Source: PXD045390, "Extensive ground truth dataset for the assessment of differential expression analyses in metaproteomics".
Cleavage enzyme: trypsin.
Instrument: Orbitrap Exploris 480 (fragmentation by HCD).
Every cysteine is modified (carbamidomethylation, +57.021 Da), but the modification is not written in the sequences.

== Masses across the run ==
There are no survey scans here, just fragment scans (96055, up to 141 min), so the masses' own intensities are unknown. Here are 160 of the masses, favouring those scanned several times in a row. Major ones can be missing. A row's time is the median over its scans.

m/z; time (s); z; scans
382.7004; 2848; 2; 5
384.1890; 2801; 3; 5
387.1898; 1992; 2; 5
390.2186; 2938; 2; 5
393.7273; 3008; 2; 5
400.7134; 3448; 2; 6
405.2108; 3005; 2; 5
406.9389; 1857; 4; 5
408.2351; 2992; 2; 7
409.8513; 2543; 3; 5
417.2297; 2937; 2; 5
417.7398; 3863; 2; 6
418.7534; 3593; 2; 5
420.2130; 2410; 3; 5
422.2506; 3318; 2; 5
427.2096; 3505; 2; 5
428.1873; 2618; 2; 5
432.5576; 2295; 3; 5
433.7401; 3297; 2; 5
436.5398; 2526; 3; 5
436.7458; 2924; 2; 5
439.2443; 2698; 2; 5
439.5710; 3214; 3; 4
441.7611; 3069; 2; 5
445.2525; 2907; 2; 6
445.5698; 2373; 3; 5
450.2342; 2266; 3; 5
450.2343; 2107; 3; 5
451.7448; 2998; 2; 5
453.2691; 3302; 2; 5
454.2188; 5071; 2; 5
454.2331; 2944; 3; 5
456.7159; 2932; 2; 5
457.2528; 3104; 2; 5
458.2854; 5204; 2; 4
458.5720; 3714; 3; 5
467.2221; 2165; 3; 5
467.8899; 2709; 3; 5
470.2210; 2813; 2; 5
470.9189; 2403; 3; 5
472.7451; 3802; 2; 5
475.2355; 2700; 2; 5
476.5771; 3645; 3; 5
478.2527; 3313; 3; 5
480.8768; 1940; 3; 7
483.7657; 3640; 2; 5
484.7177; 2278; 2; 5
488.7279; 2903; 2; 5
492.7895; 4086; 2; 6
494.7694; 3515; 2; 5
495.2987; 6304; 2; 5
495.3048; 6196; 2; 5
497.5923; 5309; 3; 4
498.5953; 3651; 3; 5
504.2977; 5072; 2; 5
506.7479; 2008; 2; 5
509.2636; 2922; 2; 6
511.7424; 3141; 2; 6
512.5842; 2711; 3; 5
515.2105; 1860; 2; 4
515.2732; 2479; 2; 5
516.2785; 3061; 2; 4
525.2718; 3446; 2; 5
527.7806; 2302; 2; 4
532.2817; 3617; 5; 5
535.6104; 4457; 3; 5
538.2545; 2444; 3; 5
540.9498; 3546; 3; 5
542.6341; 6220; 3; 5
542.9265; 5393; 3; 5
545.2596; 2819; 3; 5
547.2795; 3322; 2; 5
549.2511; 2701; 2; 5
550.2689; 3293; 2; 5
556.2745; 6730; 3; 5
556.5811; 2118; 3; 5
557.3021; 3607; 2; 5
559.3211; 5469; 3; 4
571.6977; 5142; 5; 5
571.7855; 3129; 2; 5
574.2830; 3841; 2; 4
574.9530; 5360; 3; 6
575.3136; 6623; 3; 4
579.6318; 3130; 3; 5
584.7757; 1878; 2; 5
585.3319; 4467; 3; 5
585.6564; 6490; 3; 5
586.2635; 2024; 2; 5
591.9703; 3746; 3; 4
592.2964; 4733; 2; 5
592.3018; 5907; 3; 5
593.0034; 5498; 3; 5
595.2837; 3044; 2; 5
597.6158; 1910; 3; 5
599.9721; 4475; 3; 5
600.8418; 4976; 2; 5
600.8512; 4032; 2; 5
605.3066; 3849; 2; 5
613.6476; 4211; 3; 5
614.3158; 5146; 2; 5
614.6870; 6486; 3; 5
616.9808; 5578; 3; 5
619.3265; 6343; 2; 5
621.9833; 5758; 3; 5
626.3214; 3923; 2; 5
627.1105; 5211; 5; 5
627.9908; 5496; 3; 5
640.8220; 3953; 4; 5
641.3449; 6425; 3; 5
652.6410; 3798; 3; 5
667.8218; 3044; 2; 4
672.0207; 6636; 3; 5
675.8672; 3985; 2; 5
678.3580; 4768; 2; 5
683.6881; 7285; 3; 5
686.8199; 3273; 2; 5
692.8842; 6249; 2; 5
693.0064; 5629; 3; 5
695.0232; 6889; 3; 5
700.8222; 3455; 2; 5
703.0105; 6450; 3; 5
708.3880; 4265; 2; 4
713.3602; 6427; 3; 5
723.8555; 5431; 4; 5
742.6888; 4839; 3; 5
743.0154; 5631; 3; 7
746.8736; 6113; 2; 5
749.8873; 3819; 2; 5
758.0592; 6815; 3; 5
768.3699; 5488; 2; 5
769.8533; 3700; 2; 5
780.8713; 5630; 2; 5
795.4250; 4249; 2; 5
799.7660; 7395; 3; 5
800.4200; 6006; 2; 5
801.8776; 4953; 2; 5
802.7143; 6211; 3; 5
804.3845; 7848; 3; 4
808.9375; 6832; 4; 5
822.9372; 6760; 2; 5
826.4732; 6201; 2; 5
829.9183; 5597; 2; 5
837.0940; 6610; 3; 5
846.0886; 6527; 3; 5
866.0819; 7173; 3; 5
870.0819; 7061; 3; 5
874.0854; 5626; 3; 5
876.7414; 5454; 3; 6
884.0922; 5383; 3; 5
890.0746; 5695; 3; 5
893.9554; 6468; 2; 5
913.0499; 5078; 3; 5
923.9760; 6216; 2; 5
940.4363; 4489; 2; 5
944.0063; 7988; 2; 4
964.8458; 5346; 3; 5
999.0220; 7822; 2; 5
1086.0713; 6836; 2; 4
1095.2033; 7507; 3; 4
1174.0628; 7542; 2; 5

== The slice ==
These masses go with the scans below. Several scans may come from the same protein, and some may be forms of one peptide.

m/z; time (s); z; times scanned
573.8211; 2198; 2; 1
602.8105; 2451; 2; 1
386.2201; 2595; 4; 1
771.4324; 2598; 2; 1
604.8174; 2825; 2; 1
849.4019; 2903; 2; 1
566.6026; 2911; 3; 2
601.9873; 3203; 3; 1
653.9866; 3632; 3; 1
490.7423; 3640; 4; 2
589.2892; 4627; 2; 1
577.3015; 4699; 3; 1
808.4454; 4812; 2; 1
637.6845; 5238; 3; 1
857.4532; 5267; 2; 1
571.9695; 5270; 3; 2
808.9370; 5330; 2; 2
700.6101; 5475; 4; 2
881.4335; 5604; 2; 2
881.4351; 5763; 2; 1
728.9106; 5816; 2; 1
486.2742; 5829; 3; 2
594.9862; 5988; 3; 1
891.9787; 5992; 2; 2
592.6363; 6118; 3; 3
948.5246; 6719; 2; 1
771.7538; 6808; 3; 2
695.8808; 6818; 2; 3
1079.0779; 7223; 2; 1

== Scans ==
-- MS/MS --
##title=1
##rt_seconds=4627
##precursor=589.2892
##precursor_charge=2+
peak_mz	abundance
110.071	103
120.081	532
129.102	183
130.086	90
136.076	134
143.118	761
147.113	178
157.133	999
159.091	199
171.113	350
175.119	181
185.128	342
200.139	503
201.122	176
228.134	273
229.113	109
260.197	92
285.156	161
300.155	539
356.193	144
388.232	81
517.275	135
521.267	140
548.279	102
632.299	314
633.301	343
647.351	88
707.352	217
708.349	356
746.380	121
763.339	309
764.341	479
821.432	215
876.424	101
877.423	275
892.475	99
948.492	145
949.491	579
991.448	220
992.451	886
Peptide candidates:
* AIDLMDEAAAR at M+2 [very high, 99%]
Source protein: Chaperone protein ClpB (clpB, Q1MBB5, Rhizobium johnstonii)
Peak identities:
| m/z | ion |
|---|---|
| 157.133 | a2 |
| 175.119 | y1 |
| 185.128 | b2 |
| 300.155 | b3 |
| 388.232 | y4 |
| 517.275 | y5 |
| 632.299 | y6 |
| 633.301 | y6 13C |
| 763.339 | y7 |
| 764.341 | y7 13C |
| 876.424 | y8 |
| 877.423 | y8 13C |
| 991.448 | y9 |
| 992.451 | y9 13C |

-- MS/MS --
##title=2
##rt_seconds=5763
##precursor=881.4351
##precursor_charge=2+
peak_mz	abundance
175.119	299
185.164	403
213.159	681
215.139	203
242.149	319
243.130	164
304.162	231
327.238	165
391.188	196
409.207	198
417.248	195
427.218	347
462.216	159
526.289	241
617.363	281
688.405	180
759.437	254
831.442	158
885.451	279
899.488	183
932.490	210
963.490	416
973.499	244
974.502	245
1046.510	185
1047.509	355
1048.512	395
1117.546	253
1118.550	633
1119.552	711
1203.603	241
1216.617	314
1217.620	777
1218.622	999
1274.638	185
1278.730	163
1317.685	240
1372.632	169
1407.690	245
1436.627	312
Peptide candidates:
* VLLDDDQGM(ox)AASLIER [low, 50%]
* VLLDDDQGM(ox)AASLLER [low, 50%]
Source protein: Chaperone protein ClpB (clpB, Q1MBB5, Rhizobium johnstonii)
Peak identities (first sequence):
| m/z | ion |
|---|---|
| 175.119 | y1 |
| 185.164 | a2 |
| 213.159 | b2 |
| 304.162 | y2 |
| 417.248 | y3 |
| 617.363 | y5 |
| 688.405 | y6 |
| 759.437 | y7 |
| 963.490 | y9 |
| 1372.632 | y13-CH4SO |
| 1436.627 | y13 |

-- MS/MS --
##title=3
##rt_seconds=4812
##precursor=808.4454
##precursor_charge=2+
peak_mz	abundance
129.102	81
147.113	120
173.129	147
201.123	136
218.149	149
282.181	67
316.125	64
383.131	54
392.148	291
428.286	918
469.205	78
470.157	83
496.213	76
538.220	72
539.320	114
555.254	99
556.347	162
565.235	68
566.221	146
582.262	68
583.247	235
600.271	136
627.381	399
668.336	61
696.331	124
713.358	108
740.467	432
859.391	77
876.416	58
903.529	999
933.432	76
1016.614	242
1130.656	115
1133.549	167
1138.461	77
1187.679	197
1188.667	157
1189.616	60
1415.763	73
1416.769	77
Peptide candidates:
* ISGGNGNIYLAQPLAK [very high, 99%]
Source protein: Chaperone protein ClpB (clpB, Q1MBB5, Rhizobium johnstonii)
Peak identities:
| m/z | ion |
|---|---|
| 129.102 | y1-H2O |
| 147.113 | y1 |
| 173.129 | a2 |
| 201.123 | b2 |
| 218.149 | y2 |
| 282.181 | int PLA |
| 316.125 | int SGGN |
| 428.286 | y4 |
| 469.205 | b6-NH3 |
| 539.320 | y5-NH3 |
| 556.347 | y5 |
| 582.262 | b7-H2O |
| 583.247 | b7-NH3 |
| 600.271 | b7 |
| 627.381 | y6 |
| 696.331 | b8-NH3 |
| 713.358 | b8 |
| 740.467 | y7 |
| 859.391 | b9-NH3 |
| 876.416 | b9 |
| 903.529 | y8 |
| 1016.614 | y9 |
| 1130.656 | y10 |
| 1187.679 | y11 |
| 1415.763 | y14 |
| 1416.769 | y14 13C |

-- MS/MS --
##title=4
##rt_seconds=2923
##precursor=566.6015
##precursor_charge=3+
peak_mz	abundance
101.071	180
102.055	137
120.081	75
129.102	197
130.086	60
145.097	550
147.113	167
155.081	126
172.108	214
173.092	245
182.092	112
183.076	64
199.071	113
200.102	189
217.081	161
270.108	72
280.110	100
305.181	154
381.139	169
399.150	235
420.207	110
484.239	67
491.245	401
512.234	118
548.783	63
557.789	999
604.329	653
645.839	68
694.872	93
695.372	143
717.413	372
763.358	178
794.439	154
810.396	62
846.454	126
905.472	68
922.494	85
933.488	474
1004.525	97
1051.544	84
Peptide candidates:
* TADSSNAEQGFDSLKK [high, 90%]
Source protein: Chaperone protein ClpB (clpB, Q1MBB5, Rhizobium johnstonii)
Peak identities:
| m/z | ion |
|---|---|
| 101.071 | immonium Q |
| 102.055 | immonium E |
| 120.081 | immonium F |
| 129.102 | y1-H2O |
| 130.086 | y1-NH3 |
| 145.097 | a2 |
| 147.113 | y1 |
| 155.081 | b2-H2O |
| 173.092 | b2 |
| 270.108 | b3-H2O |
| 763.358 | y14++ |
| 794.439 | y7 |
| 905.472 | y8-NH3 |
| 922.494 | y8 |
| 1051.544 | y9 |
Likely interfering peptide: QASEIIADSAK (2+), giving b2 200.102, y3 305.181, y4 420.207, y5 491.245, y6 604.329, y7 717.413, y8 846.454, y9 933.488, y10 1004.525

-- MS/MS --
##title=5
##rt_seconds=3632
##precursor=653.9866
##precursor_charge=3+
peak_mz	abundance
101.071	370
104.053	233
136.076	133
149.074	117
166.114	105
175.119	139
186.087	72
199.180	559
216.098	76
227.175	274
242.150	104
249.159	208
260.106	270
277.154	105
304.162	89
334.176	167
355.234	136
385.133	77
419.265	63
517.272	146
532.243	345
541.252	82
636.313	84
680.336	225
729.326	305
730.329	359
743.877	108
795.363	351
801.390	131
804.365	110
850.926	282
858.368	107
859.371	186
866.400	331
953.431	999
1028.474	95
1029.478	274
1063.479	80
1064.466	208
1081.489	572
Peptide candidates:
* MQVDSKPEELDELDRR [high, 90%]
Source protein: Chaperone protein ClpB (clpB, Q1MBB5, Rhizobium johnstonii)
Peak identities:
| m/z | ion |
|---|---|
| 101.071 | immonium Q |
| 104.053 | immonium M |
| 166.114 | y2++ |
| 175.119 | y1 |
| 260.106 | b2 |
| 636.313 | y10++ |
| 743.877 | y12++ |
| 801.390 | y13++ |
| 850.926 | y14++ |
Likely interfering peptide: LLQSADYNVER (2+), giving b2 227.175, y2 304.162, b3 355.234, y4 517.272, y5 680.336, y6 795.363, y7 866.400, y8 953.431, y9 1081.489

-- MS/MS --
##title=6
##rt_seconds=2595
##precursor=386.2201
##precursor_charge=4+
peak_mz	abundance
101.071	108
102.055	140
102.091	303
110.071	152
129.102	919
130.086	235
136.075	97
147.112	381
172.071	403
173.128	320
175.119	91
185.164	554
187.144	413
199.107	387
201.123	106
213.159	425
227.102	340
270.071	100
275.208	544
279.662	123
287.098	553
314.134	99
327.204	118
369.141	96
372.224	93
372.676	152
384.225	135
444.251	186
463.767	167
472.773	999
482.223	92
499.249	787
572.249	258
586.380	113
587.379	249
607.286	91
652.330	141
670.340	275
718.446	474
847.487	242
Peptide candidates:
* IVNGDVPESLKDKK [very high, 99%]
Source protein: Chaperone protein ClpB (clpB, Q1MBB5, Rhizobium johnstonii)
Peak identities:
| m/z | ion |
|---|---|
| 102.055 | immonium E |
| 129.102 | y1-H2O |
| 130.086 | y1-NH3 |
| 147.112 | y1 |
| 172.071 | int NG |
| 173.128 | int SL-CO |
| 185.164 | a2 |
| 199.107 | int PE-CO |
| 201.123 | int SL |
| 213.159 | b2 |
| 227.102 | int PE |
| 275.208 | y2 |
| 287.098 | int NGD |
| 314.134 | int PES |
| 327.204 | b3 |
| 372.224 | y3-H2O |
| 384.225 | b4 |
| 463.767 | y8-H2O++ |
| 472.773 | y8++ |
| 482.223 | b5-NH3 |
| 499.249 | b5 |
| 670.340 | int PESLKD |
| 718.446 | y6 |
| 847.487 | y7 |

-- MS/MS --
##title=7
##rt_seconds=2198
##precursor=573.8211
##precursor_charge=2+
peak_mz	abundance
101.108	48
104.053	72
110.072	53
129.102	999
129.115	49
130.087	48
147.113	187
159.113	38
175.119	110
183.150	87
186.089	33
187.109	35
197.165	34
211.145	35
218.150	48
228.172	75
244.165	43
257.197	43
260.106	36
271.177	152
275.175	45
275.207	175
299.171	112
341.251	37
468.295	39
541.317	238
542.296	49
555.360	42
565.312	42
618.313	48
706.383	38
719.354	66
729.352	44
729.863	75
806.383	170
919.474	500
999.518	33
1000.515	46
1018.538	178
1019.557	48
Peptide candidates:
* KVLSTAEEAAK [very high, 99%]
Source protein: Chaperone protein ClpB (clpB, Q1MBB5, Rhizobium johnstonii)
Peak identities:
| m/z | ion |
|---|---|
| 101.108 | a1 |
| 129.102 | y1-H2O |
| 130.087 | y1-NH3 |
| 147.113 | y1 |
| 211.145 | b2-NH3 |
| 218.150 | y2 |
| 228.172 | b2 |
| 271.177 | y3-H2O |
| 341.251 | b3 |
| 565.312 | parent-NH3++ |
| 618.313 | y6 |
| 719.354 | y7 |
| 806.383 | y8 |
| 919.474 | y9 |
| 1000.515 | b10 |
| 1018.538 | y10 |

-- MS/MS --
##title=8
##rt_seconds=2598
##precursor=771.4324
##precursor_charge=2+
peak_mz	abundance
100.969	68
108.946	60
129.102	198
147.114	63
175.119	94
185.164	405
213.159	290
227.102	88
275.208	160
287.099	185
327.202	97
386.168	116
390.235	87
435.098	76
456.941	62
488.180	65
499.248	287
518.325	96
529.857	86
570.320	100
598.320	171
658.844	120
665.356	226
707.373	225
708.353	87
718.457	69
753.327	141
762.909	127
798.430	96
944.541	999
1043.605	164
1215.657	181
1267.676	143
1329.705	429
Same neutral mass as scan 6, in a different charge state and at about the same time. Shared peaks include scan 6's b2, b3, b5, y1, y2 and y6.
Peptide candidates:
* IVNGDVPESLKDKK [very high, 99%]
Source protein: Chaperone protein ClpB (clpB, Q1MBB5, Rhizobium johnstonii)
Peak identities:
| m/z | ion |
|---|---|
| 129.102 | y1-H2O |
| 147.114 | y1 |
| 185.164 | a2 |
| 213.159 | b2 |
| 227.102 | int PE |
| 275.208 | y2 |
| 287.099 | int NGD |
| 327.202 | b3 |
| 386.168 | int VNGD |
| 390.235 | y3 |
| 499.248 | b5 |
| 518.325 | y4 |
| 598.320 | b6 |
| 665.356 | y12++ |
| 718.457 | y6 |
| 762.909 | parent-NH3++ |
| 944.541 | y8 |
| 1043.605 | y9 |
| 1215.657 | y11 |
| 1267.676 | b12 |
| 1329.705 | y12 |

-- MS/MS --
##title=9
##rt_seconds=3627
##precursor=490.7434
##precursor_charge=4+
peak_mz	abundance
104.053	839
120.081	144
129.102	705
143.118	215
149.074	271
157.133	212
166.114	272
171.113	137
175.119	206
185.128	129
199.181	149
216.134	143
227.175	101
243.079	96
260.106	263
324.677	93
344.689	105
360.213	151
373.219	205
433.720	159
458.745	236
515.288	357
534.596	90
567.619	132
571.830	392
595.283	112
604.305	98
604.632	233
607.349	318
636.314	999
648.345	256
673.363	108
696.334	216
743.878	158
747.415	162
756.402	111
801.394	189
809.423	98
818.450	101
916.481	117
Same neutral mass as scan 5, at another charge and at about the same time. Shared peaks include that scan's b2, y1, y2++, y10++, y12++ and y13++.
Peptide candidates:
* MQVDSKPEELDELDRR [very high, 99%]
Source protein: Chaperone protein ClpB (clpB, Q1MBB5, Rhizobium johnstonii)
Peak identities:
| m/z | ion |
|---|---|
| 104.053 | immonium M |
| 166.114 | y2++ |
| 175.119 | y1 |
| 216.134 | int SK |
| 243.079 | b2-NH3 |
| 260.106 | b2 |
| 344.689 | y5++ |
| 458.745 | y7++ |
| 534.596 | y13+++ |
| 567.619 | y14+++ |
| 636.314 | y10++ |
| 743.878 | y12++ |
| 801.394 | y13++ |
| 916.481 | y7 |

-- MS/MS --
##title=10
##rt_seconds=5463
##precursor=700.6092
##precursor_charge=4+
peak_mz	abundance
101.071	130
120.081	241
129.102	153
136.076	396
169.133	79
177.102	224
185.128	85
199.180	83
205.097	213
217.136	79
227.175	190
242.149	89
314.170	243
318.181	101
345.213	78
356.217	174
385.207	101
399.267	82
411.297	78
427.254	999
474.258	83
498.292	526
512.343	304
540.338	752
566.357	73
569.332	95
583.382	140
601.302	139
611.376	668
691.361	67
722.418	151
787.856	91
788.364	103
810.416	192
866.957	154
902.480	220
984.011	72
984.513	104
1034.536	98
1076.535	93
Peptide candidates:
* GFIQSAQTYALAQGHQQFTPEHVLK [high, 90%]
Source protein: Chaperone protein ClpB (clpB, Q1MBB5, Rhizobium johnstonii)
Peak identities:
| m/z | ion |
|---|---|
| 101.071 | immonium Q |
| 120.081 | immonium F |
| 129.102 | y1-H2O |
| 136.076 | immonium Y |
| 177.102 | a2 |
| 205.097 | b2 |
| 318.181 | b3 |
| 722.418 | y6 |
| 810.416 | y14++ |
| 866.957 | y15++ |
| 902.480 | y16++ |
| 984.011 | y17++ |
| 984.513 | y17++ 13C |
| 1034.536 | y18++ |

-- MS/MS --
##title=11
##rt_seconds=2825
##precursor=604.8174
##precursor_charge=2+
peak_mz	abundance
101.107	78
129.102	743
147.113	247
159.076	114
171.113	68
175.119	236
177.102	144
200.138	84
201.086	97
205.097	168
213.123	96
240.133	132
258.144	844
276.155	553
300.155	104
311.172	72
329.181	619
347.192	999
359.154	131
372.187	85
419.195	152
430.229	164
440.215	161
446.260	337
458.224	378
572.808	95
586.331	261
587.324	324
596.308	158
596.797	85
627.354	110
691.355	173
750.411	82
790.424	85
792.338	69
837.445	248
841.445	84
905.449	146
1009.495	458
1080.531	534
Peptide candidates:
* KAGDSFVTVER [very high, 99%]
Source protein: Chaperone protein ClpB (clpB, Q1MBB5, Rhizobium johnstonii)
Peak identities:
| m/z | ion |
|---|---|
| 101.107 | a1 |
| 175.119 | y1 |
| 200.138 | b2 |
| 240.133 | b3-NH3 |
| 372.187 | b4 |
| 596.308 | parent-NH3++ |
| 750.411 | y6 |
| 837.445 | y7 |
| 1009.495 | y9 |
| 1080.531 | y10 |

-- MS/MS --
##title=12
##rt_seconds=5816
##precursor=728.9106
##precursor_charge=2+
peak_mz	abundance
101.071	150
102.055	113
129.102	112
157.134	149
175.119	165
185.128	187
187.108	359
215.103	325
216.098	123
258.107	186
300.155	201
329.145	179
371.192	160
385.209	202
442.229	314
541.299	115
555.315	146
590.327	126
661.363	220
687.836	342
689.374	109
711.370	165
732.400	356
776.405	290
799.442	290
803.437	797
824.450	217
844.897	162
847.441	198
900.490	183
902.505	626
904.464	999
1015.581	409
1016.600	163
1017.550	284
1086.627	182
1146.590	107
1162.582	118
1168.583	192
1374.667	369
Peptide candidates:
* IADAALVAAATLSNR [very high, 99%]
Source protein: Chaperone protein ClpB (clpB, Q1MBB5, Rhizobium johnstonii)
Peak identities:
| m/z | ion |
|---|---|
| 157.134 | a2 |
| 175.119 | y1 |
| 185.128 | b2 |
| 258.107 | int ADA |
| 300.155 | b3 |
| 329.145 | int ADAA |
| 371.192 | b4 |
| 442.229 | b5 |
| 555.315 | b6 |
| 590.327 | y5 |
| 661.363 | y6 |
| 732.400 | y7 |
| 803.437 | y8 |
| 902.505 | y9 |
| 1015.581 | y10 |
| 1086.627 | y11 |
Likely interfering peptide: LADKPDALSQELGASNTLWR (3+), giving y5 689.374, b7 711.370, y6 776.405, b8 824.450, y7 847.441, y8 904.464, y9 1017.550, y10 1146.590, b11 1168.583

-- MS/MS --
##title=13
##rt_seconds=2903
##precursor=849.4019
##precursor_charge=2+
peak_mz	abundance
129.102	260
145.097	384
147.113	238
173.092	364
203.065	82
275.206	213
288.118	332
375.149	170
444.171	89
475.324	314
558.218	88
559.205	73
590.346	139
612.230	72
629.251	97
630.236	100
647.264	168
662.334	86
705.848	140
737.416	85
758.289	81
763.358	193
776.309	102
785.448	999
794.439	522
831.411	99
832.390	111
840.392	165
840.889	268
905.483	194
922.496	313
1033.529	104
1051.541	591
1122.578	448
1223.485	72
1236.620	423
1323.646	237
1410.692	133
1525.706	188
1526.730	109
The same neutral mass as scan 4, at another charge and at about the same time. The peaks in common include scan 4's b2, y1, y7, y8, y9 and y14++.
Peptide candidates:
* TADSSNAEQGFDSLKK [very high, 99%]
Source protein: Chaperone protein ClpB (clpB, Q1MBB5, Rhizobium johnstonii)
Peak identities:
| m/z | ion |
|---|---|
| 129.102 | y1-H2O |
| 145.097 | a2 |
| 147.113 | y1 |
| 173.092 | b2 |
| 203.065 | int DS |
| 275.206 | y2 |
| 288.118 | b3 |
| 375.149 | b4 |
| 444.171 | b5-H2O |
| 475.324 | y4 |
| 558.218 | b6-H2O |
| 559.205 | b6-NH3 |
| 590.346 | y5 |
| 629.251 | b7-H2O |
| 630.236 | b7-NH3 |
| 647.264 | b7 |
| 662.334 | y12++ |
| 705.848 | y13++ |
| 737.416 | y6 |
| 758.289 | b8-H2O |
| 763.358 | y14++ |
| 776.309 | b8 |
| 794.439 | y7 |
| 840.392 | parent-H2O++ |
| 840.889 | parent-NH3++ |
| 905.483 | y8-NH3 |
| 922.496 | y8 |
| 1033.529 | y9-H2O |
| 1051.541 | y9 |
| 1122.578 | y10 |
| 1223.485 | b12 |
| 1236.620 | y11 |
| 1323.646 | y12 |
| 1410.692 | y13 |
| 1525.706 | y14 |

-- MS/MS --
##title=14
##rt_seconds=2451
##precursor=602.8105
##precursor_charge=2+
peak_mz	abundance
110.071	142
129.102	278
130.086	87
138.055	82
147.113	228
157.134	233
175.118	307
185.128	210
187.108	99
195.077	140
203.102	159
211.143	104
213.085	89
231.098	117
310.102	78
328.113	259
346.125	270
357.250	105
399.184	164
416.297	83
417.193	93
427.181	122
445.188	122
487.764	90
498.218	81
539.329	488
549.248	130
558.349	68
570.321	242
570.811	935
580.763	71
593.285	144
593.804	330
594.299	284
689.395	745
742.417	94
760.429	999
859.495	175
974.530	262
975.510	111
Peptide candidates:
* ETDVASADRLK [very high, 99%]
Source protein: Chaperone protein ClpB (clpB, Q1MBB5, Rhizobium johnstonii)
Peak identities:
| m/z | ion |
|---|---|
| 129.102 | y1-H2O |
| 130.086 | y1-NH3 |
| 147.113 | y1 |
| 203.102 | a2 |
| 213.085 | b2-H2O |
| 231.098 | b2 |
| 328.113 | b3-H2O |
| 346.125 | b3 |
| 416.297 | y3 |
| 427.181 | b4-H2O |
| 445.188 | b4 |
| 487.764 | y9++ |
| 498.218 | b5-H2O |
| 593.804 | parent-H2O++ |
| 594.299 | parent-NH3++ |
| 689.395 | y6 |
| 742.417 | y7-H2O |
| 760.429 | y7 |
| 859.495 | y8 |
| 974.530 | y9 |

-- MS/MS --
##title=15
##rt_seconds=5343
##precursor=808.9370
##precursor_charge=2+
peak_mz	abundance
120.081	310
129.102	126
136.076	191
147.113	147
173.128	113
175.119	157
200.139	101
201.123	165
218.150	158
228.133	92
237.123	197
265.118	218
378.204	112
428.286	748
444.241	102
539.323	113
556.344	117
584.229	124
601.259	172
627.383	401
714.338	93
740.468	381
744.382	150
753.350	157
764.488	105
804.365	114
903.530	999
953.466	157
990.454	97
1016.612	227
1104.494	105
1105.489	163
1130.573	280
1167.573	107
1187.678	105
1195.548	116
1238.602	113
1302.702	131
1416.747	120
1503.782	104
Compared with scan 3, this peptide measures about 0.98 Da heavier. Recurring here: scan 3's y2, y4, y5, y6, y7, y8, y9 and y11. Moved by the same mass: scan 3's b7 to 601.259, b8 to 714.338, y14 to 1416.747.
Peptide candidates:
* ISGGN(deam)GNIYLAQPLAK [very high, 99%]
Source protein: Chaperone protein ClpB (clpB, Q1MBB5, Rhizobium johnstonii)
Peak identities:
| m/z | ion |
|---|---|
| 129.102 | y1-H2O |
| 136.076 | immonium Y |
| 147.113 | y1 |
| 173.128 | a2 |
| 200.139 | y2-H2O |
| 201.123 | b2 |
| 218.150 | y2 |
| 228.133 | int NI |
| 428.286 | y4 |
| 539.323 | y5-NH3 |
| 556.344 | y5 |
| 584.229 | b7-NH3 |
| 601.259 | b7 |
| 627.383 | y6 |
| 714.338 | b8 |
| 740.468 | y7 |
| 903.530 | y8 |
| 1016.612 | y9 |
| 1187.678 | y11 |
| 1302.702 | y12 |
| 1416.747 | y14 |
| 1503.782 | y15 |

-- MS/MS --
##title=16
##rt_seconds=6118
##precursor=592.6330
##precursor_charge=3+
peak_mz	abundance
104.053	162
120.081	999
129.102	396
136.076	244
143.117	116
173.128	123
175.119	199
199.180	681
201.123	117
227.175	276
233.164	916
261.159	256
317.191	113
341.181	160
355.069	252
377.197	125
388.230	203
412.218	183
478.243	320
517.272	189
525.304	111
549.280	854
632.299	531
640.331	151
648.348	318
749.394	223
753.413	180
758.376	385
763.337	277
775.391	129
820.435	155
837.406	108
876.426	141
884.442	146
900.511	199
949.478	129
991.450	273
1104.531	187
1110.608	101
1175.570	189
Peptide candidates:
* FLPDKAIDLMDEAAAR [high, 90%]
Source protein: Chaperone protein ClpB (clpB, Q1MBB5, Rhizobium johnstonii)
Peak identities:
| m/z | ion |
|---|---|
| 104.053 | immonium M |
| 120.081 | immonium F |
| 175.119 | y1 |
| 233.164 | a2 |
| 261.159 | b2 |
| 317.191 | y3 |
| 341.181 | int PDK |
| 388.230 | y4 |
| 412.218 | int PDKA |
| 517.272 | y5 |
| 525.304 | int PDKAI |
| 632.299 | y6 |
| 640.331 | int PDKAID |
| 758.376 | y14++ |
| 763.337 | y7 |
| 876.426 | y8 |
| 991.450 | y9 |
| 1104.531 | y10 |
| 1175.570 | y11 |
Likely interfering peptide: LITEKEIEATVATMAR (3+), giving b2 227.175, y3 377.197, y4 478.243, y5 549.280, y6 648.348, y7 749.394, y8 820.435, y9 949.478

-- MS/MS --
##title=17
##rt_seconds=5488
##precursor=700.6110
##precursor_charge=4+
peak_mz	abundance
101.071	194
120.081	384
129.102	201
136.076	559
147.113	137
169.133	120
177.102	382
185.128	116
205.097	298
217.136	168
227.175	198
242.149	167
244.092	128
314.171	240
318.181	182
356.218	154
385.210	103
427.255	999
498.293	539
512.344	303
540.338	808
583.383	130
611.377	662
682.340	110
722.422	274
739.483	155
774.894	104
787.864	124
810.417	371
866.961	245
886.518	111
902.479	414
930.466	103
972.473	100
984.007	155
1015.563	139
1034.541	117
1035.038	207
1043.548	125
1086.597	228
Same precursor as scan 10 and at about the same time. The peaks in common include scan 10's b2, b3, y6, y14++, y15++, y16++, y17++ and y18++.
Peptide candidates:
* GFIQSAQTYALAQGHQQFTPEHVLK [high, 90%]
Source protein: Chaperone protein ClpB (clpB, Q1MBB5, Rhizobium johnstonii)
Peak identities:
| m/z | ion |
|---|---|
| 101.071 | immonium Q |
| 120.081 | immonium F |
| 129.102 | y1-H2O |
| 136.076 | immonium Y |
| 147.113 | y1 |
| 177.102 | a2 |
| 205.097 | b2 |
| 318.181 | b3 |
| 722.422 | y6 |
| 774.894 | y13++ |
| 810.417 | y14++ |
| 866.961 | y15++ |
| 902.479 | y16++ |
| 984.007 | y17++ |
| 1034.541 | y18++ |
| 1035.038 | y18++ 13C |

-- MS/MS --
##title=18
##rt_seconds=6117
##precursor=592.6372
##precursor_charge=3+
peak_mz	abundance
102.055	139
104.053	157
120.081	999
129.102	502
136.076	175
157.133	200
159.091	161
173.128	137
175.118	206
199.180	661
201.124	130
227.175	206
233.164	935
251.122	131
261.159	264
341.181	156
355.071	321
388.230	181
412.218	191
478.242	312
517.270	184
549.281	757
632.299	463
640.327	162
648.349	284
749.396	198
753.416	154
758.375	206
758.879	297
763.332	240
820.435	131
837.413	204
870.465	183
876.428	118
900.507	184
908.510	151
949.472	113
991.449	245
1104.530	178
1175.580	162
The same precursor as scan 16 and at about the same time. Recurring here: scan 16's y5, y6, y7, y8, y9, y10, y11 and y14++.
Peptide candidates:
* FLPDKAIDLMDEAAAR [very high, 99%]
Source protein: Chaperone protein ClpB (clpB, Q1MBB5, Rhizobium johnstonii)
Peak identities:
| m/z | ion |
|---|---|
| 102.055 | immonium E |
| 104.053 | immonium M |
| 120.081 | immonium F |
| 175.118 | y1 |
| 233.164 | a2 |
| 261.159 | b2 |
| 341.181 | int PDK |
| 388.230 | y4 |
| 412.218 | int PDKA |
| 517.270 | y5 |
| 632.299 | y6 |
| 640.327 | int PDKAID |
| 758.375 | y14++ |
| 758.879 | y14++ 13C |
| 763.332 | y7 |
| 876.428 | y8 |
| 991.449 | y9 |
| 1104.530 | y10 |
| 1175.580 | y11 |
Likely interfering peptide: LITEKEIEATVATMAR (3+), giving b2 227.175, y4 478.242, y5 549.281, y6 648.349, y7 749.396, y8 820.435, y9 949.472

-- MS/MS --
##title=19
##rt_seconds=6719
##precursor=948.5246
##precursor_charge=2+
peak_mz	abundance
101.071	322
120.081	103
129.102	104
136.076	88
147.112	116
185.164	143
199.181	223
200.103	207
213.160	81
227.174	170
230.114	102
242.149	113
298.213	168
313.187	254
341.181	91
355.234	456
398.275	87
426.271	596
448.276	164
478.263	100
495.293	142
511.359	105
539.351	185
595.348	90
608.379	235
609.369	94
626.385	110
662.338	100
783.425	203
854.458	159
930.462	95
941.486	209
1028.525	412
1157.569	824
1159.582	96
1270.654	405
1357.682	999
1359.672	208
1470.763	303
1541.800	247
Peptide candidates:
* LLQALSIESSASTFSTLK [very high, 99%]
Source protein: Chaperone protein ClpB (clpB, Q1MBB5, Rhizobium johnstonii)
Peak identities:
| m/z | ion |
|---|---|
| 101.071 | immonium Q |
| 120.081 | immonium F |
| 129.102 | y1-H2O |
| 147.112 | y1 |
| 199.181 | a2 |
| 200.103 | int QA |
| 227.174 | b2 |
| 242.149 | int LQ |
| 313.187 | int LQA |
| 355.234 | b3 |
| 398.275 | a4 |
| 426.271 | b4 |
| 448.276 | y4 |
| 511.359 | a5 |
| 539.351 | b5 |
| 595.348 | y5 |
| 608.379 | b6-H2O |
| 609.369 | b6-NH3 |
| 626.385 | b6 |
| 783.425 | y7 |
| 854.458 | y8 |
| 941.486 | y9 |
| 1028.525 | y10 |
| 1157.569 | y11 |
| 1270.654 | y12 |
| 1357.682 | y13 |
| 1470.763 | y14 |
| 1541.800 | y15 |

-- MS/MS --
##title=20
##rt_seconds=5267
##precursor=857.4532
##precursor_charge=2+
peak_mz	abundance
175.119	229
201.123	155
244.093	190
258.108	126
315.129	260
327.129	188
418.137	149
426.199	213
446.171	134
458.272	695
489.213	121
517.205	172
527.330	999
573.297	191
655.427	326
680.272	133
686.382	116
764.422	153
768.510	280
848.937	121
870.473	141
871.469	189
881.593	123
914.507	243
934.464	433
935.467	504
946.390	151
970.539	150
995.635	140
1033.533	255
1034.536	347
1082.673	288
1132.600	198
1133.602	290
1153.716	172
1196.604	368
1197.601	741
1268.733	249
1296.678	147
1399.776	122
Peptide candidates:
* ADGAMDASNLLKPALAR [very high, 99%]
Source protein: Chaperone protein ClpB (clpB, Q1MBB5, Rhizobium johnstonii)
Peak identities:
| m/z | ion |
|---|---|
| 175.119 | y1 |
| 244.093 | b3 |
| 315.129 | b4 |
| 446.171 | b5 |
| 527.330 | y5 |
| 655.427 | y6 |
| 764.422 | y15++ |
| 768.510 | y7 |
| 848.937 | parent-NH3++ |
| 881.593 | y8 |
| 946.390 | b10 |
| 995.635 | y9 |
| 1082.673 | y10 |
| 1153.716 | y11 |
| 1268.733 | y12 |
| 1399.776 | y13 |
Likely interfering peptide: AADCVYVTM(ox)IDPVSR (2+), giving b3 258.108, b4 418.137, y4 458.272, b5 517.205, y5 573.297, b6 680.272, y6 686.382, y8 934.464, y9 1033.533, y10 1196.604

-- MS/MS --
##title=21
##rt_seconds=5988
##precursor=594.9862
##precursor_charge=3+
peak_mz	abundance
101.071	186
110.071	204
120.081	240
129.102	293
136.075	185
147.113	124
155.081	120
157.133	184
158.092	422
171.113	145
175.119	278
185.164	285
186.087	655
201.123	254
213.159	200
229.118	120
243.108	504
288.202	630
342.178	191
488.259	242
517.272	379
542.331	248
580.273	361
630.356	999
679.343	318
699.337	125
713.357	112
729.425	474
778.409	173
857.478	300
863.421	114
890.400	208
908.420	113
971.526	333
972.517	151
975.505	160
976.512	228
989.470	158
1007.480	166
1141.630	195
Peptide candidates:
* NAGVTAQGLNQVINDIR [very high, 99%]
Source protein: Chaperone protein ClpB (clpB, Q1MBB5, Rhizobium johnstonii)
Peak identities:
| m/z | ion |
|---|---|
| 101.071 | immonium Q |
| 158.092 | a2 |
| 171.113 | int GL |
| 175.119 | y1 |
| 185.164 | int VI-CO |
| 186.087 | b2 |
| 201.123 | int VT |
| 213.159 | int VI |
| 243.108 | b3 |
| 288.202 | y2 |
| 342.178 | b4 |
| 517.272 | y4 |
| 630.356 | y5 |
| 699.337 | b8 |
| 729.425 | y6 |
| 857.478 | y7 |
| 971.526 | y8 |
| 1141.630 | y10 |
Likely interfering peptide: EVDAGHEVAVVVSAMSGK (3+), giving y1 147.113, b2 229.118, y6 580.273, y7 679.343, y8 778.409, b10 1007.480

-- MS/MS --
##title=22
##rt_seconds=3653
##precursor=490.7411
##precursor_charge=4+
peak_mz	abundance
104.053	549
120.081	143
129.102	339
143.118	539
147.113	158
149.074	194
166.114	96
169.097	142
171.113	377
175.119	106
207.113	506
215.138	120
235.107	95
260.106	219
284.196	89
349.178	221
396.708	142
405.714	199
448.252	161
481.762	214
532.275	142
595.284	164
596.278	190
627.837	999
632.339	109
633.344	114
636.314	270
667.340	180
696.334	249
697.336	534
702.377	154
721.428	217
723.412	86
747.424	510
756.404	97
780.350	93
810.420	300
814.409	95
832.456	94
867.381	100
The same neutral mass as scan 5, in a different charge state and at about the same time. Recurring here: that scan's b2, y1, y2++ and y10++.
Peptide candidates:
* MQVDSKPEELDELDRR [high, 90%]
Source protein: Chaperone protein ClpB (clpB, Q1MBB5, Rhizobium johnstonii)
Peak identities:
| m/z | ion |
|---|---|
| 104.053 | immonium M |
| 166.114 | y2++ |
| 175.119 | y1 |
| 260.106 | b2 |
| 349.178 | y8+++ |
| 636.314 | y10++ |
Likely interfering peptide: GLLTM(ox)VSSR (2+), giving b2 171.113, b3 284.196, y4 448.252, b5 532.275, y5 595.284, y6 696.334

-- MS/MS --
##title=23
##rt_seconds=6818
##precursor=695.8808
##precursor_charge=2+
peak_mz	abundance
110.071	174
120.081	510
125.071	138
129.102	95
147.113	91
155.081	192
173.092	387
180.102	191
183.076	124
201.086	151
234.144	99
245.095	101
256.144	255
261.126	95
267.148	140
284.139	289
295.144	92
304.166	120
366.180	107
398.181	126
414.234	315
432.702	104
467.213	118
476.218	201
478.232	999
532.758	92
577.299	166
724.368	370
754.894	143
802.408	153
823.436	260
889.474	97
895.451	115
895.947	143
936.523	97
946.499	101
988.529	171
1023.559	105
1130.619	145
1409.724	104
Peptide candidates:
* LM(ox)ALDMGALIAGAK [low, 60%]
Source protein: Chaperone protein ClpB (clpB, Q1MBB5, Rhizobium johnstonii), if the peptide is right
Peak identities:
| m/z | ion |
|---|---|
| 129.102 | y1-H2O |
| 147.113 | y1 |
| 261.126 | b2 |
| 304.166 | a3 |
| 946.499 | y10 |
| 1130.619 | y12 |
Likely interfering peptide: EAPWNTLDHSLVFVPM(ox)SK (3+), giving b2 201.086, y2 234.144, y4 478.232, y5 577.299, y6 724.368, y7 823.436, y8 936.523, y9 1023.559

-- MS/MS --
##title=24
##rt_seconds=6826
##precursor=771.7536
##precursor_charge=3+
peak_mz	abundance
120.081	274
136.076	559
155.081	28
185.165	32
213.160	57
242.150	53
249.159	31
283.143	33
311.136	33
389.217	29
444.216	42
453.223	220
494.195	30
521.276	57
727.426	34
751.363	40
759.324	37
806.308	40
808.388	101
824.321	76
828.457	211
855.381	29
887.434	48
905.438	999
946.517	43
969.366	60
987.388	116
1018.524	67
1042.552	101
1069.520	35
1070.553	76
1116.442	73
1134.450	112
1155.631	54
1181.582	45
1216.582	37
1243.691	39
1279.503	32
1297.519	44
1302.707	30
Peptide candidates:
* RFQPVVVDEPTVEDTISILR [low, 60%]
Source protein: Chaperone protein ClpB (clpB, Q1MBB5, Rhizobium johnstonii), if the peptide is right
Peak identities:
| m/z | ion |
|---|---|
| 120.081 | immonium F |
| 727.426 | b6 |
| 946.517 | y8 |
| 1070.553 | b9 |
| 1243.691 | y11 |
Likely interfering peptide: VCDAYGTGYFYIPGTETCLK (3+), giving y4 521.276, y6 751.363, y7 808.388, b8 824.321, y8 905.438, b9 987.388, y9 1018.524, b10 1134.450, y10 1181.582, b11 1297.519

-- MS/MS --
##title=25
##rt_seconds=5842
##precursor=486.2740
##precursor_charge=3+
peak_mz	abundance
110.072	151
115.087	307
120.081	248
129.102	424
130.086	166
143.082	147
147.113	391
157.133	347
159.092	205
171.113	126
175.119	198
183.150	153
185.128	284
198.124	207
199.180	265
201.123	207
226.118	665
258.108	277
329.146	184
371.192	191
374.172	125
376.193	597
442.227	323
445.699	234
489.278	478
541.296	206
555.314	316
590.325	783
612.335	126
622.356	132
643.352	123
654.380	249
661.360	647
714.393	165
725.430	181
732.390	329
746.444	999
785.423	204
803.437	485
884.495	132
The same neutral mass as scan 12, at another charge and at about the same time. The peaks in common include that scan's b2, b4, b5, b6, y1, y5, y6 and y8.
Peptide candidates:
* IADAALVAAATLSNR [very high, 99%]
Source protein: Chaperone protein ClpB (clpB, Q1MBB5, Rhizobium johnstonii)
Peak identities:
| m/z | ion |
|---|---|
| 115.087 | int AA-CO |
| 143.082 | int AA |
| 157.133 | a2 |
| 171.113 | int VA |
| 175.119 | y1 |
| 185.128 | b2 |
| 201.123 | int LS |
| 258.108 | int ADA |
| 329.146 | int ADAA |
| 371.192 | b4 |
| 376.193 | y3 |
| 442.227 | b5 |
| 489.278 | y4 |
| 555.314 | b6 |
| 590.325 | y5 |
| 643.352 | y6-H2O |
| 654.380 | b7 |
| 661.360 | y6 |
| 714.393 | y7-H2O |
| 785.423 | y8-H2O |
| 803.437 | y8 |
| 884.495 | y9-H2O |

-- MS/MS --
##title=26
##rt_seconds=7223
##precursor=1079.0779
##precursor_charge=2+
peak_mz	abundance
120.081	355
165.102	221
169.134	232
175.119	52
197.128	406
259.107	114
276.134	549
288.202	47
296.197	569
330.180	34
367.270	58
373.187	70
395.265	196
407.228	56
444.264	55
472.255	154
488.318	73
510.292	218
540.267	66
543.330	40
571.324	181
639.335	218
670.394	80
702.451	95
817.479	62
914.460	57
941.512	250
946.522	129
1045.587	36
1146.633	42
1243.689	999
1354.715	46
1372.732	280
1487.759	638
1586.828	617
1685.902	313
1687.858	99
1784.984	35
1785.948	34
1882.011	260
Peptide candidates:
* FQPVVVDEPTVEDTISILR [very high, 99%]
Source protein: Chaperone protein ClpB (clpB, Q1MBB5, Rhizobium johnstonii)
Peak identities:
| m/z | ion |
|---|---|
| 120.081 | immonium F |
| 169.134 | int PV-CO |
| 175.119 | y1 |
| 197.128 | int PV |
| 259.107 | b2-NH3 |
| 276.134 | b2 |
| 288.202 | y2 |
| 296.197 | int PVV |
| 373.187 | b3 |
| 395.265 | int PVVV |
| 444.264 | a4 |
| 472.255 | b4 |
| 488.318 | y4 |
| 510.292 | int PVVVD |
| 543.330 | a5 |
| 571.324 | b5 |
| 639.335 | int PVVVDE |
| 670.394 | b6 |
| 702.451 | y6 |
| 817.479 | y7 |
| 914.460 | b8 |
| 941.512 | y17++ |
| 946.522 | y8 |
| 1045.587 | y9 |
| 1146.633 | y10 |
| 1243.689 | y11 |
| 1354.715 | y12-H2O |
| 1372.732 | y12 |
| 1487.759 | y13 |
| 1586.828 | y14 |
| 1685.902 | y15 |
| 1882.011 | y17 |

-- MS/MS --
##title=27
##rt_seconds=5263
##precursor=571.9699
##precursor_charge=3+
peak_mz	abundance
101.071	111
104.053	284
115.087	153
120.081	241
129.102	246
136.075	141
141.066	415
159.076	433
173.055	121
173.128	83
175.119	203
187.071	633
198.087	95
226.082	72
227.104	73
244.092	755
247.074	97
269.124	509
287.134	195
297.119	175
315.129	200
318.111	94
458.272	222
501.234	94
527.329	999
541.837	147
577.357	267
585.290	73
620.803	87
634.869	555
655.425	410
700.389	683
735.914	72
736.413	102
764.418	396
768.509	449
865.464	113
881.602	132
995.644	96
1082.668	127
Same neutral mass as scan 20, in a different charge state and at about the same time. The peaks in common include that scan's b4, y1, y5, y6, y7, y9, y10 and y15++.
Peptide candidates:
* ADGAMDASNLLKPALAR [very high, 99%]
Source protein: Chaperone protein ClpB (clpB, Q1MBB5, Rhizobium johnstonii)
Peak identities:
| m/z | ion |
|---|---|
| 104.053 | immonium M |
| 159.076 | a2 |
| 173.055 | int DG |
| 175.119 | y1 |
| 187.071 | b2 |
| 226.082 | b3-H2O |
| 244.092 | b3 |
| 247.074 | int MD |
| 287.134 | a4 |
| 297.119 | b4-H2O |
| 315.129 | b4 |
| 318.111 | int AMD |
| 527.329 | y5 |
| 541.837 | y10++ |
| 577.357 | y11++ |
| 585.290 | b12-H2O++ |
| 634.869 | y12++ |
| 655.425 | y6 |
| 700.389 | y13++ |
| 735.914 | y14++ |
| 736.413 | y14++ 13C |
| 764.418 | y15++ |
| 768.509 | y7 |
| 995.644 | y9 |
| 1082.668 | y10 |

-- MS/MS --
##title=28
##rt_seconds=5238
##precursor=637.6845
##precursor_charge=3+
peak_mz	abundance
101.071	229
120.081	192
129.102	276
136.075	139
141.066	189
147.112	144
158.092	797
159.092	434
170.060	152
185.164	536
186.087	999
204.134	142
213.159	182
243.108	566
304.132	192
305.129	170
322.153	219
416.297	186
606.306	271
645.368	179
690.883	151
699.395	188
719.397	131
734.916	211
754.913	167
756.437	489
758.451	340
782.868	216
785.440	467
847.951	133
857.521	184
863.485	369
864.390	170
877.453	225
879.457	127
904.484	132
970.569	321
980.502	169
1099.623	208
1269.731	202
Relative to scan 21, this peptide measures about 128.09 Da heavier. The peaks in common include scan 21's b2 and b3. Shifted by that mass: that scan's y2 to 416.297 (y3 here), y4 to 645.368 (y5 here), y5 to 758.451 (y6 here), y6 to 857.521 (y7 here), y8 to 1099.623 (y9 here).
Peptide candidates:
* NAGVTAQGLNQVINDIRK [very high, 99%]
Source protein: Chaperone protein ClpB (clpB, Q1MBB5, Rhizobium johnstonii)
Peak identities:
| m/z | ion |
|---|---|
| 101.071 | immonium Q |
| 129.102 | y1-H2O |
| 147.112 | y1 |
| 158.092 | a2 |
| 185.164 | int VI-CO |
| 186.087 | b2 |
| 213.159 | int VI |
| 243.108 | b3 |
| 416.297 | y3 |
| 645.368 | y5 |
| 690.883 | y12-NH3++ |
| 699.395 | y12++ |
| 734.916 | y13++ |
| 758.451 | y6 |
| 785.440 | y14++ |
| 857.521 | y7 |
| 863.485 | y16++ |
| 1099.623 | y9 |
| 1269.731 | y11 |

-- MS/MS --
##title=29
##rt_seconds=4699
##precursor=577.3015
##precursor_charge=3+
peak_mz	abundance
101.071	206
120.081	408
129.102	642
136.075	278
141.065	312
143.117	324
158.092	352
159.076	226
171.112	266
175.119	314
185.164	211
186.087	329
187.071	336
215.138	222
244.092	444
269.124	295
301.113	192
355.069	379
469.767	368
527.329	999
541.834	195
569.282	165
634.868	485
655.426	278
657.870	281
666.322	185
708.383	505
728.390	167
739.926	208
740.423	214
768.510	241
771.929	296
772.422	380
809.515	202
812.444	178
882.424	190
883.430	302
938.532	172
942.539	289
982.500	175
Compared with scan 20, this peptide measures about 15.99 Da heavier. The peaks in common include scan 20's b3, y1, y5, y6 and y7. Shifted by that mass, divided by the ion's charge: scan 20's y15++ to 772.422.
Peptide candidates:
* ADGAM(ox)DASNLLKPALAR [very high, 99%]
Source protein: Chaperone protein ClpB (clpB, Q1MBB5, Rhizobium johnstonii)
Peak identities:
| m/z | ion |
|---|---|
| 158.092 | y1-NH3 |
| 159.076 | a2 |
| 175.119 | y1 |
| 187.071 | b2 |
| 244.092 | b3 |
| 527.329 | y5 |
| 541.834 | y10++ |
| 634.868 | y12++ |
| 655.426 | y6 |
| 708.383 | y13++ |
| 768.510 | y7 |
| 772.422 | y15++ |

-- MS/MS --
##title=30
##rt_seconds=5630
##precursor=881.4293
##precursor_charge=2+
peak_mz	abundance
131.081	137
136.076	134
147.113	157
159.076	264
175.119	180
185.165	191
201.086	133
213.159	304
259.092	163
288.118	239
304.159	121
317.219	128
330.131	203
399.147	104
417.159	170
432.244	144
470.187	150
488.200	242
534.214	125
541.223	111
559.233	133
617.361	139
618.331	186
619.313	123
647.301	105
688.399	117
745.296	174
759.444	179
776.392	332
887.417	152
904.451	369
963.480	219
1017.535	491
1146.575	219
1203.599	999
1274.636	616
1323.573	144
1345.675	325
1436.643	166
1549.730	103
Peptide candidates:
* VLLDDDQGM(ox)AASLIER [low, 45%]
* VLLDDDQGM(ox)AASLLER [low, 45%]
Source protein: Chaperone protein ClpB (clpB, Q1MBB5, Rhizobium johnstonii)
Peak identities (first sequence):
| m/z | ion |
|---|---|
| 175.119 | y1 |
| 185.165 | a2 |
| 213.159 | b2 |
| 304.159 | y2 |
| 617.361 | y5 |
| 688.399 | y6 |
| 759.444 | y7 |
| 963.480 | y9 |
| 1436.643 | y13 |
| 1549.730 | y14 |

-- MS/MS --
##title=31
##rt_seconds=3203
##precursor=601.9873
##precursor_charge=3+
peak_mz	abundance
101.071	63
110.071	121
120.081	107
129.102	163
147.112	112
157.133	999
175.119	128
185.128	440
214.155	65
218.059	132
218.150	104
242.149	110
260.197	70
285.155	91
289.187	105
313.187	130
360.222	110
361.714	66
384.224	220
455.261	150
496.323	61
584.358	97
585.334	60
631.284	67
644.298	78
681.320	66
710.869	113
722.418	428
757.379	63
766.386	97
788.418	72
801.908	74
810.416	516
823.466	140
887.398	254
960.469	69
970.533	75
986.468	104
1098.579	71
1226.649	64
Against scan 17, the neutral mass is about 995.47 Da lighter. Recurring here: scan 17's y1, y6 and y14++.
Peptide candidates:
* ALAQGHQQFTPEHVLK [very high, 99%]
Source protein: Chaperone protein ClpB (clpB, Q1MBB5, Rhizobium johnstonii)
Peak identities:
| m/z | ion |
|---|---|
| 101.071 | immonium Q |
| 110.071 | immonium H |
| 120.081 | immonium F |
| 129.102 | y1-H2O |
| 147.112 | y1 |
| 157.133 | a2 |
| 185.128 | b2 |
| 260.197 | y2 |
| 313.187 | y5++ |
| 361.714 | y6++ |
| 384.224 | b4 |
| 496.323 | y4 |
| 710.869 | y12++ |
| 722.418 | y6 |
| 766.386 | y13-NH3++ |
| 801.908 | y14-NH3++ |
| 810.416 | y14++ |
| 823.466 | y7 |
| 970.533 | y8 |
| 1226.649 | y10 |

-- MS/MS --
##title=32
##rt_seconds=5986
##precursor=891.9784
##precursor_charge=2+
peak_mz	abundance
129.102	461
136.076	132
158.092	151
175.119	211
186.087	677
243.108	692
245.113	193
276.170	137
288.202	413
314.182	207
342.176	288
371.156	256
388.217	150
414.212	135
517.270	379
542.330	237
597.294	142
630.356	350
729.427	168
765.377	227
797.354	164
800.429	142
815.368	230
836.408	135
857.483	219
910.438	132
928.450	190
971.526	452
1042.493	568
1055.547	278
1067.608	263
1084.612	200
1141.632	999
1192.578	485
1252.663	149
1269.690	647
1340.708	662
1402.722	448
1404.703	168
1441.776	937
The same neutral mass as scan 21, in a different charge state and at about the same time. Recurring here: that scan's y1, y2, y4, y5, y6, y7, y8 and y10.
Peptide candidates:
* NAGVTAQGLNQVINDIR [very high, 99%]
Source protein: Chaperone protein ClpB (clpB, Q1MBB5, Rhizobium johnstonii)
Peak identities:
| m/z | ion |
|---|---|
| 158.092 | a2 |
| 175.119 | y1 |
| 186.087 | b2 |
| 243.108 | b3 |
| 288.202 | y2 |
| 314.182 | a4 |
| 342.176 | b4 |
| 517.270 | y4 |
| 630.356 | y5 |
| 729.427 | y6 |
| 857.483 | y7 |
| 971.526 | y8 |
| 1084.612 | y9 |
| 1141.632 | y10 |
| 1252.663 | y11-NH3 |
| 1269.690 | y11 |
| 1441.776 | y13 |
Likely interfering peptide: YIHDQGTINPSADANWTFKPLPGTTATFESGPK (4+), giving y4 388.217, b3 414.212, y7 765.377, b7 815.368, y8 836.408, b8 928.450, b9 1042.493, y12 1192.578, y14 1402.722

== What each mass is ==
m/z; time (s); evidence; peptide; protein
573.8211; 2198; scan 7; KVLSTAEEAAK; clpB
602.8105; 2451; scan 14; ETDVASADRLK; clpB
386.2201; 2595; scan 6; IVNGDVPESLKDKK; clpB
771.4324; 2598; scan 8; IVNGDVPESLKDKK; clpB
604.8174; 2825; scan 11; KAGDSFVTVER; clpB
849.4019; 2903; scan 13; TADSSNAEQGFDSLKK; clpB
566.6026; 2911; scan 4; TADSSNAEQGFDSLKK; clpB
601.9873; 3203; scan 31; ALAQGHQQFTPEHVLK; clpB
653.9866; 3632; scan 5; MQVDSKPEELDELDRR; clpB
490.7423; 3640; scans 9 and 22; MQVDSKPEELDELDRR; clpB
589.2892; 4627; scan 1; AIDLMDEAAAR at M+2; clpB
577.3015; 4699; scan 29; ADGAM(ox)DASNLLKPALAR; clpB
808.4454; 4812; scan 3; ISGGNGNIYLAQPLAK; clpB
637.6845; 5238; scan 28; NAGVTAQGLNQVINDIRK; clpB
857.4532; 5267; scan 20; ADGAMDASNLLKPALAR; clpB
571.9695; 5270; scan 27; ADGAMDASNLLKPALAR; clpB
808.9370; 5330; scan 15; ISGGN(deam)GNIYLAQPLAK; clpB
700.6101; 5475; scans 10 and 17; GFIQSAQTYALAQGHQQFTPEHVLK; clpB
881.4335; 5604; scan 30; VLLDDDQGM(ox)AASLIER (I or L uncertain); clpB
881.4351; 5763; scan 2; VLLDDDQGM(ox)AASLIER (I or L uncertain); clpB
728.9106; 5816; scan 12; IADAALVAAATLSNR; clpB
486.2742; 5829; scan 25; IADAALVAAATLSNR; clpB
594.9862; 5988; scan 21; NAGVTAQGLNQVINDIR; clpB
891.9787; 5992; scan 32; NAGVTAQGLNQVINDIR; clpB
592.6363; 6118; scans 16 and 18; FLPDKAIDLMDEAAAR; clpB
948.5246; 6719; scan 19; LLQALSIESSASTFSTLK; clpB
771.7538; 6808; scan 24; RFQPVVVDEPTVEDTISILR (uncertain); clpB, if the peptide is right
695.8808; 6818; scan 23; LM(ox)ALDMGALIAGAK (uncertain); clpB, if the peptide is right
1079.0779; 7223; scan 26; FQPVVVDEPTVEDTISILR; clpB

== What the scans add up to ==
- Scans 1, 2, 3, 4, 5, 6, 7, 8, 9, 10, 11, 12, 13, 14, 15, 16, 17, 18, 19, 20, 21, 22, 25, 26, 27, 28, 29, 30, 31 and 32: 18 peptides of Chaperone protein ClpB (clpB, Q1MBB5, Rhizobium johnstonii). These scans cover residues 12-52, 74-146, 149-164, 224-237, 290-306, 334-352, 366-380, 386-401, 404-419 and 433-443 of its 866 residues. Scans 23 and 24 may belong here too.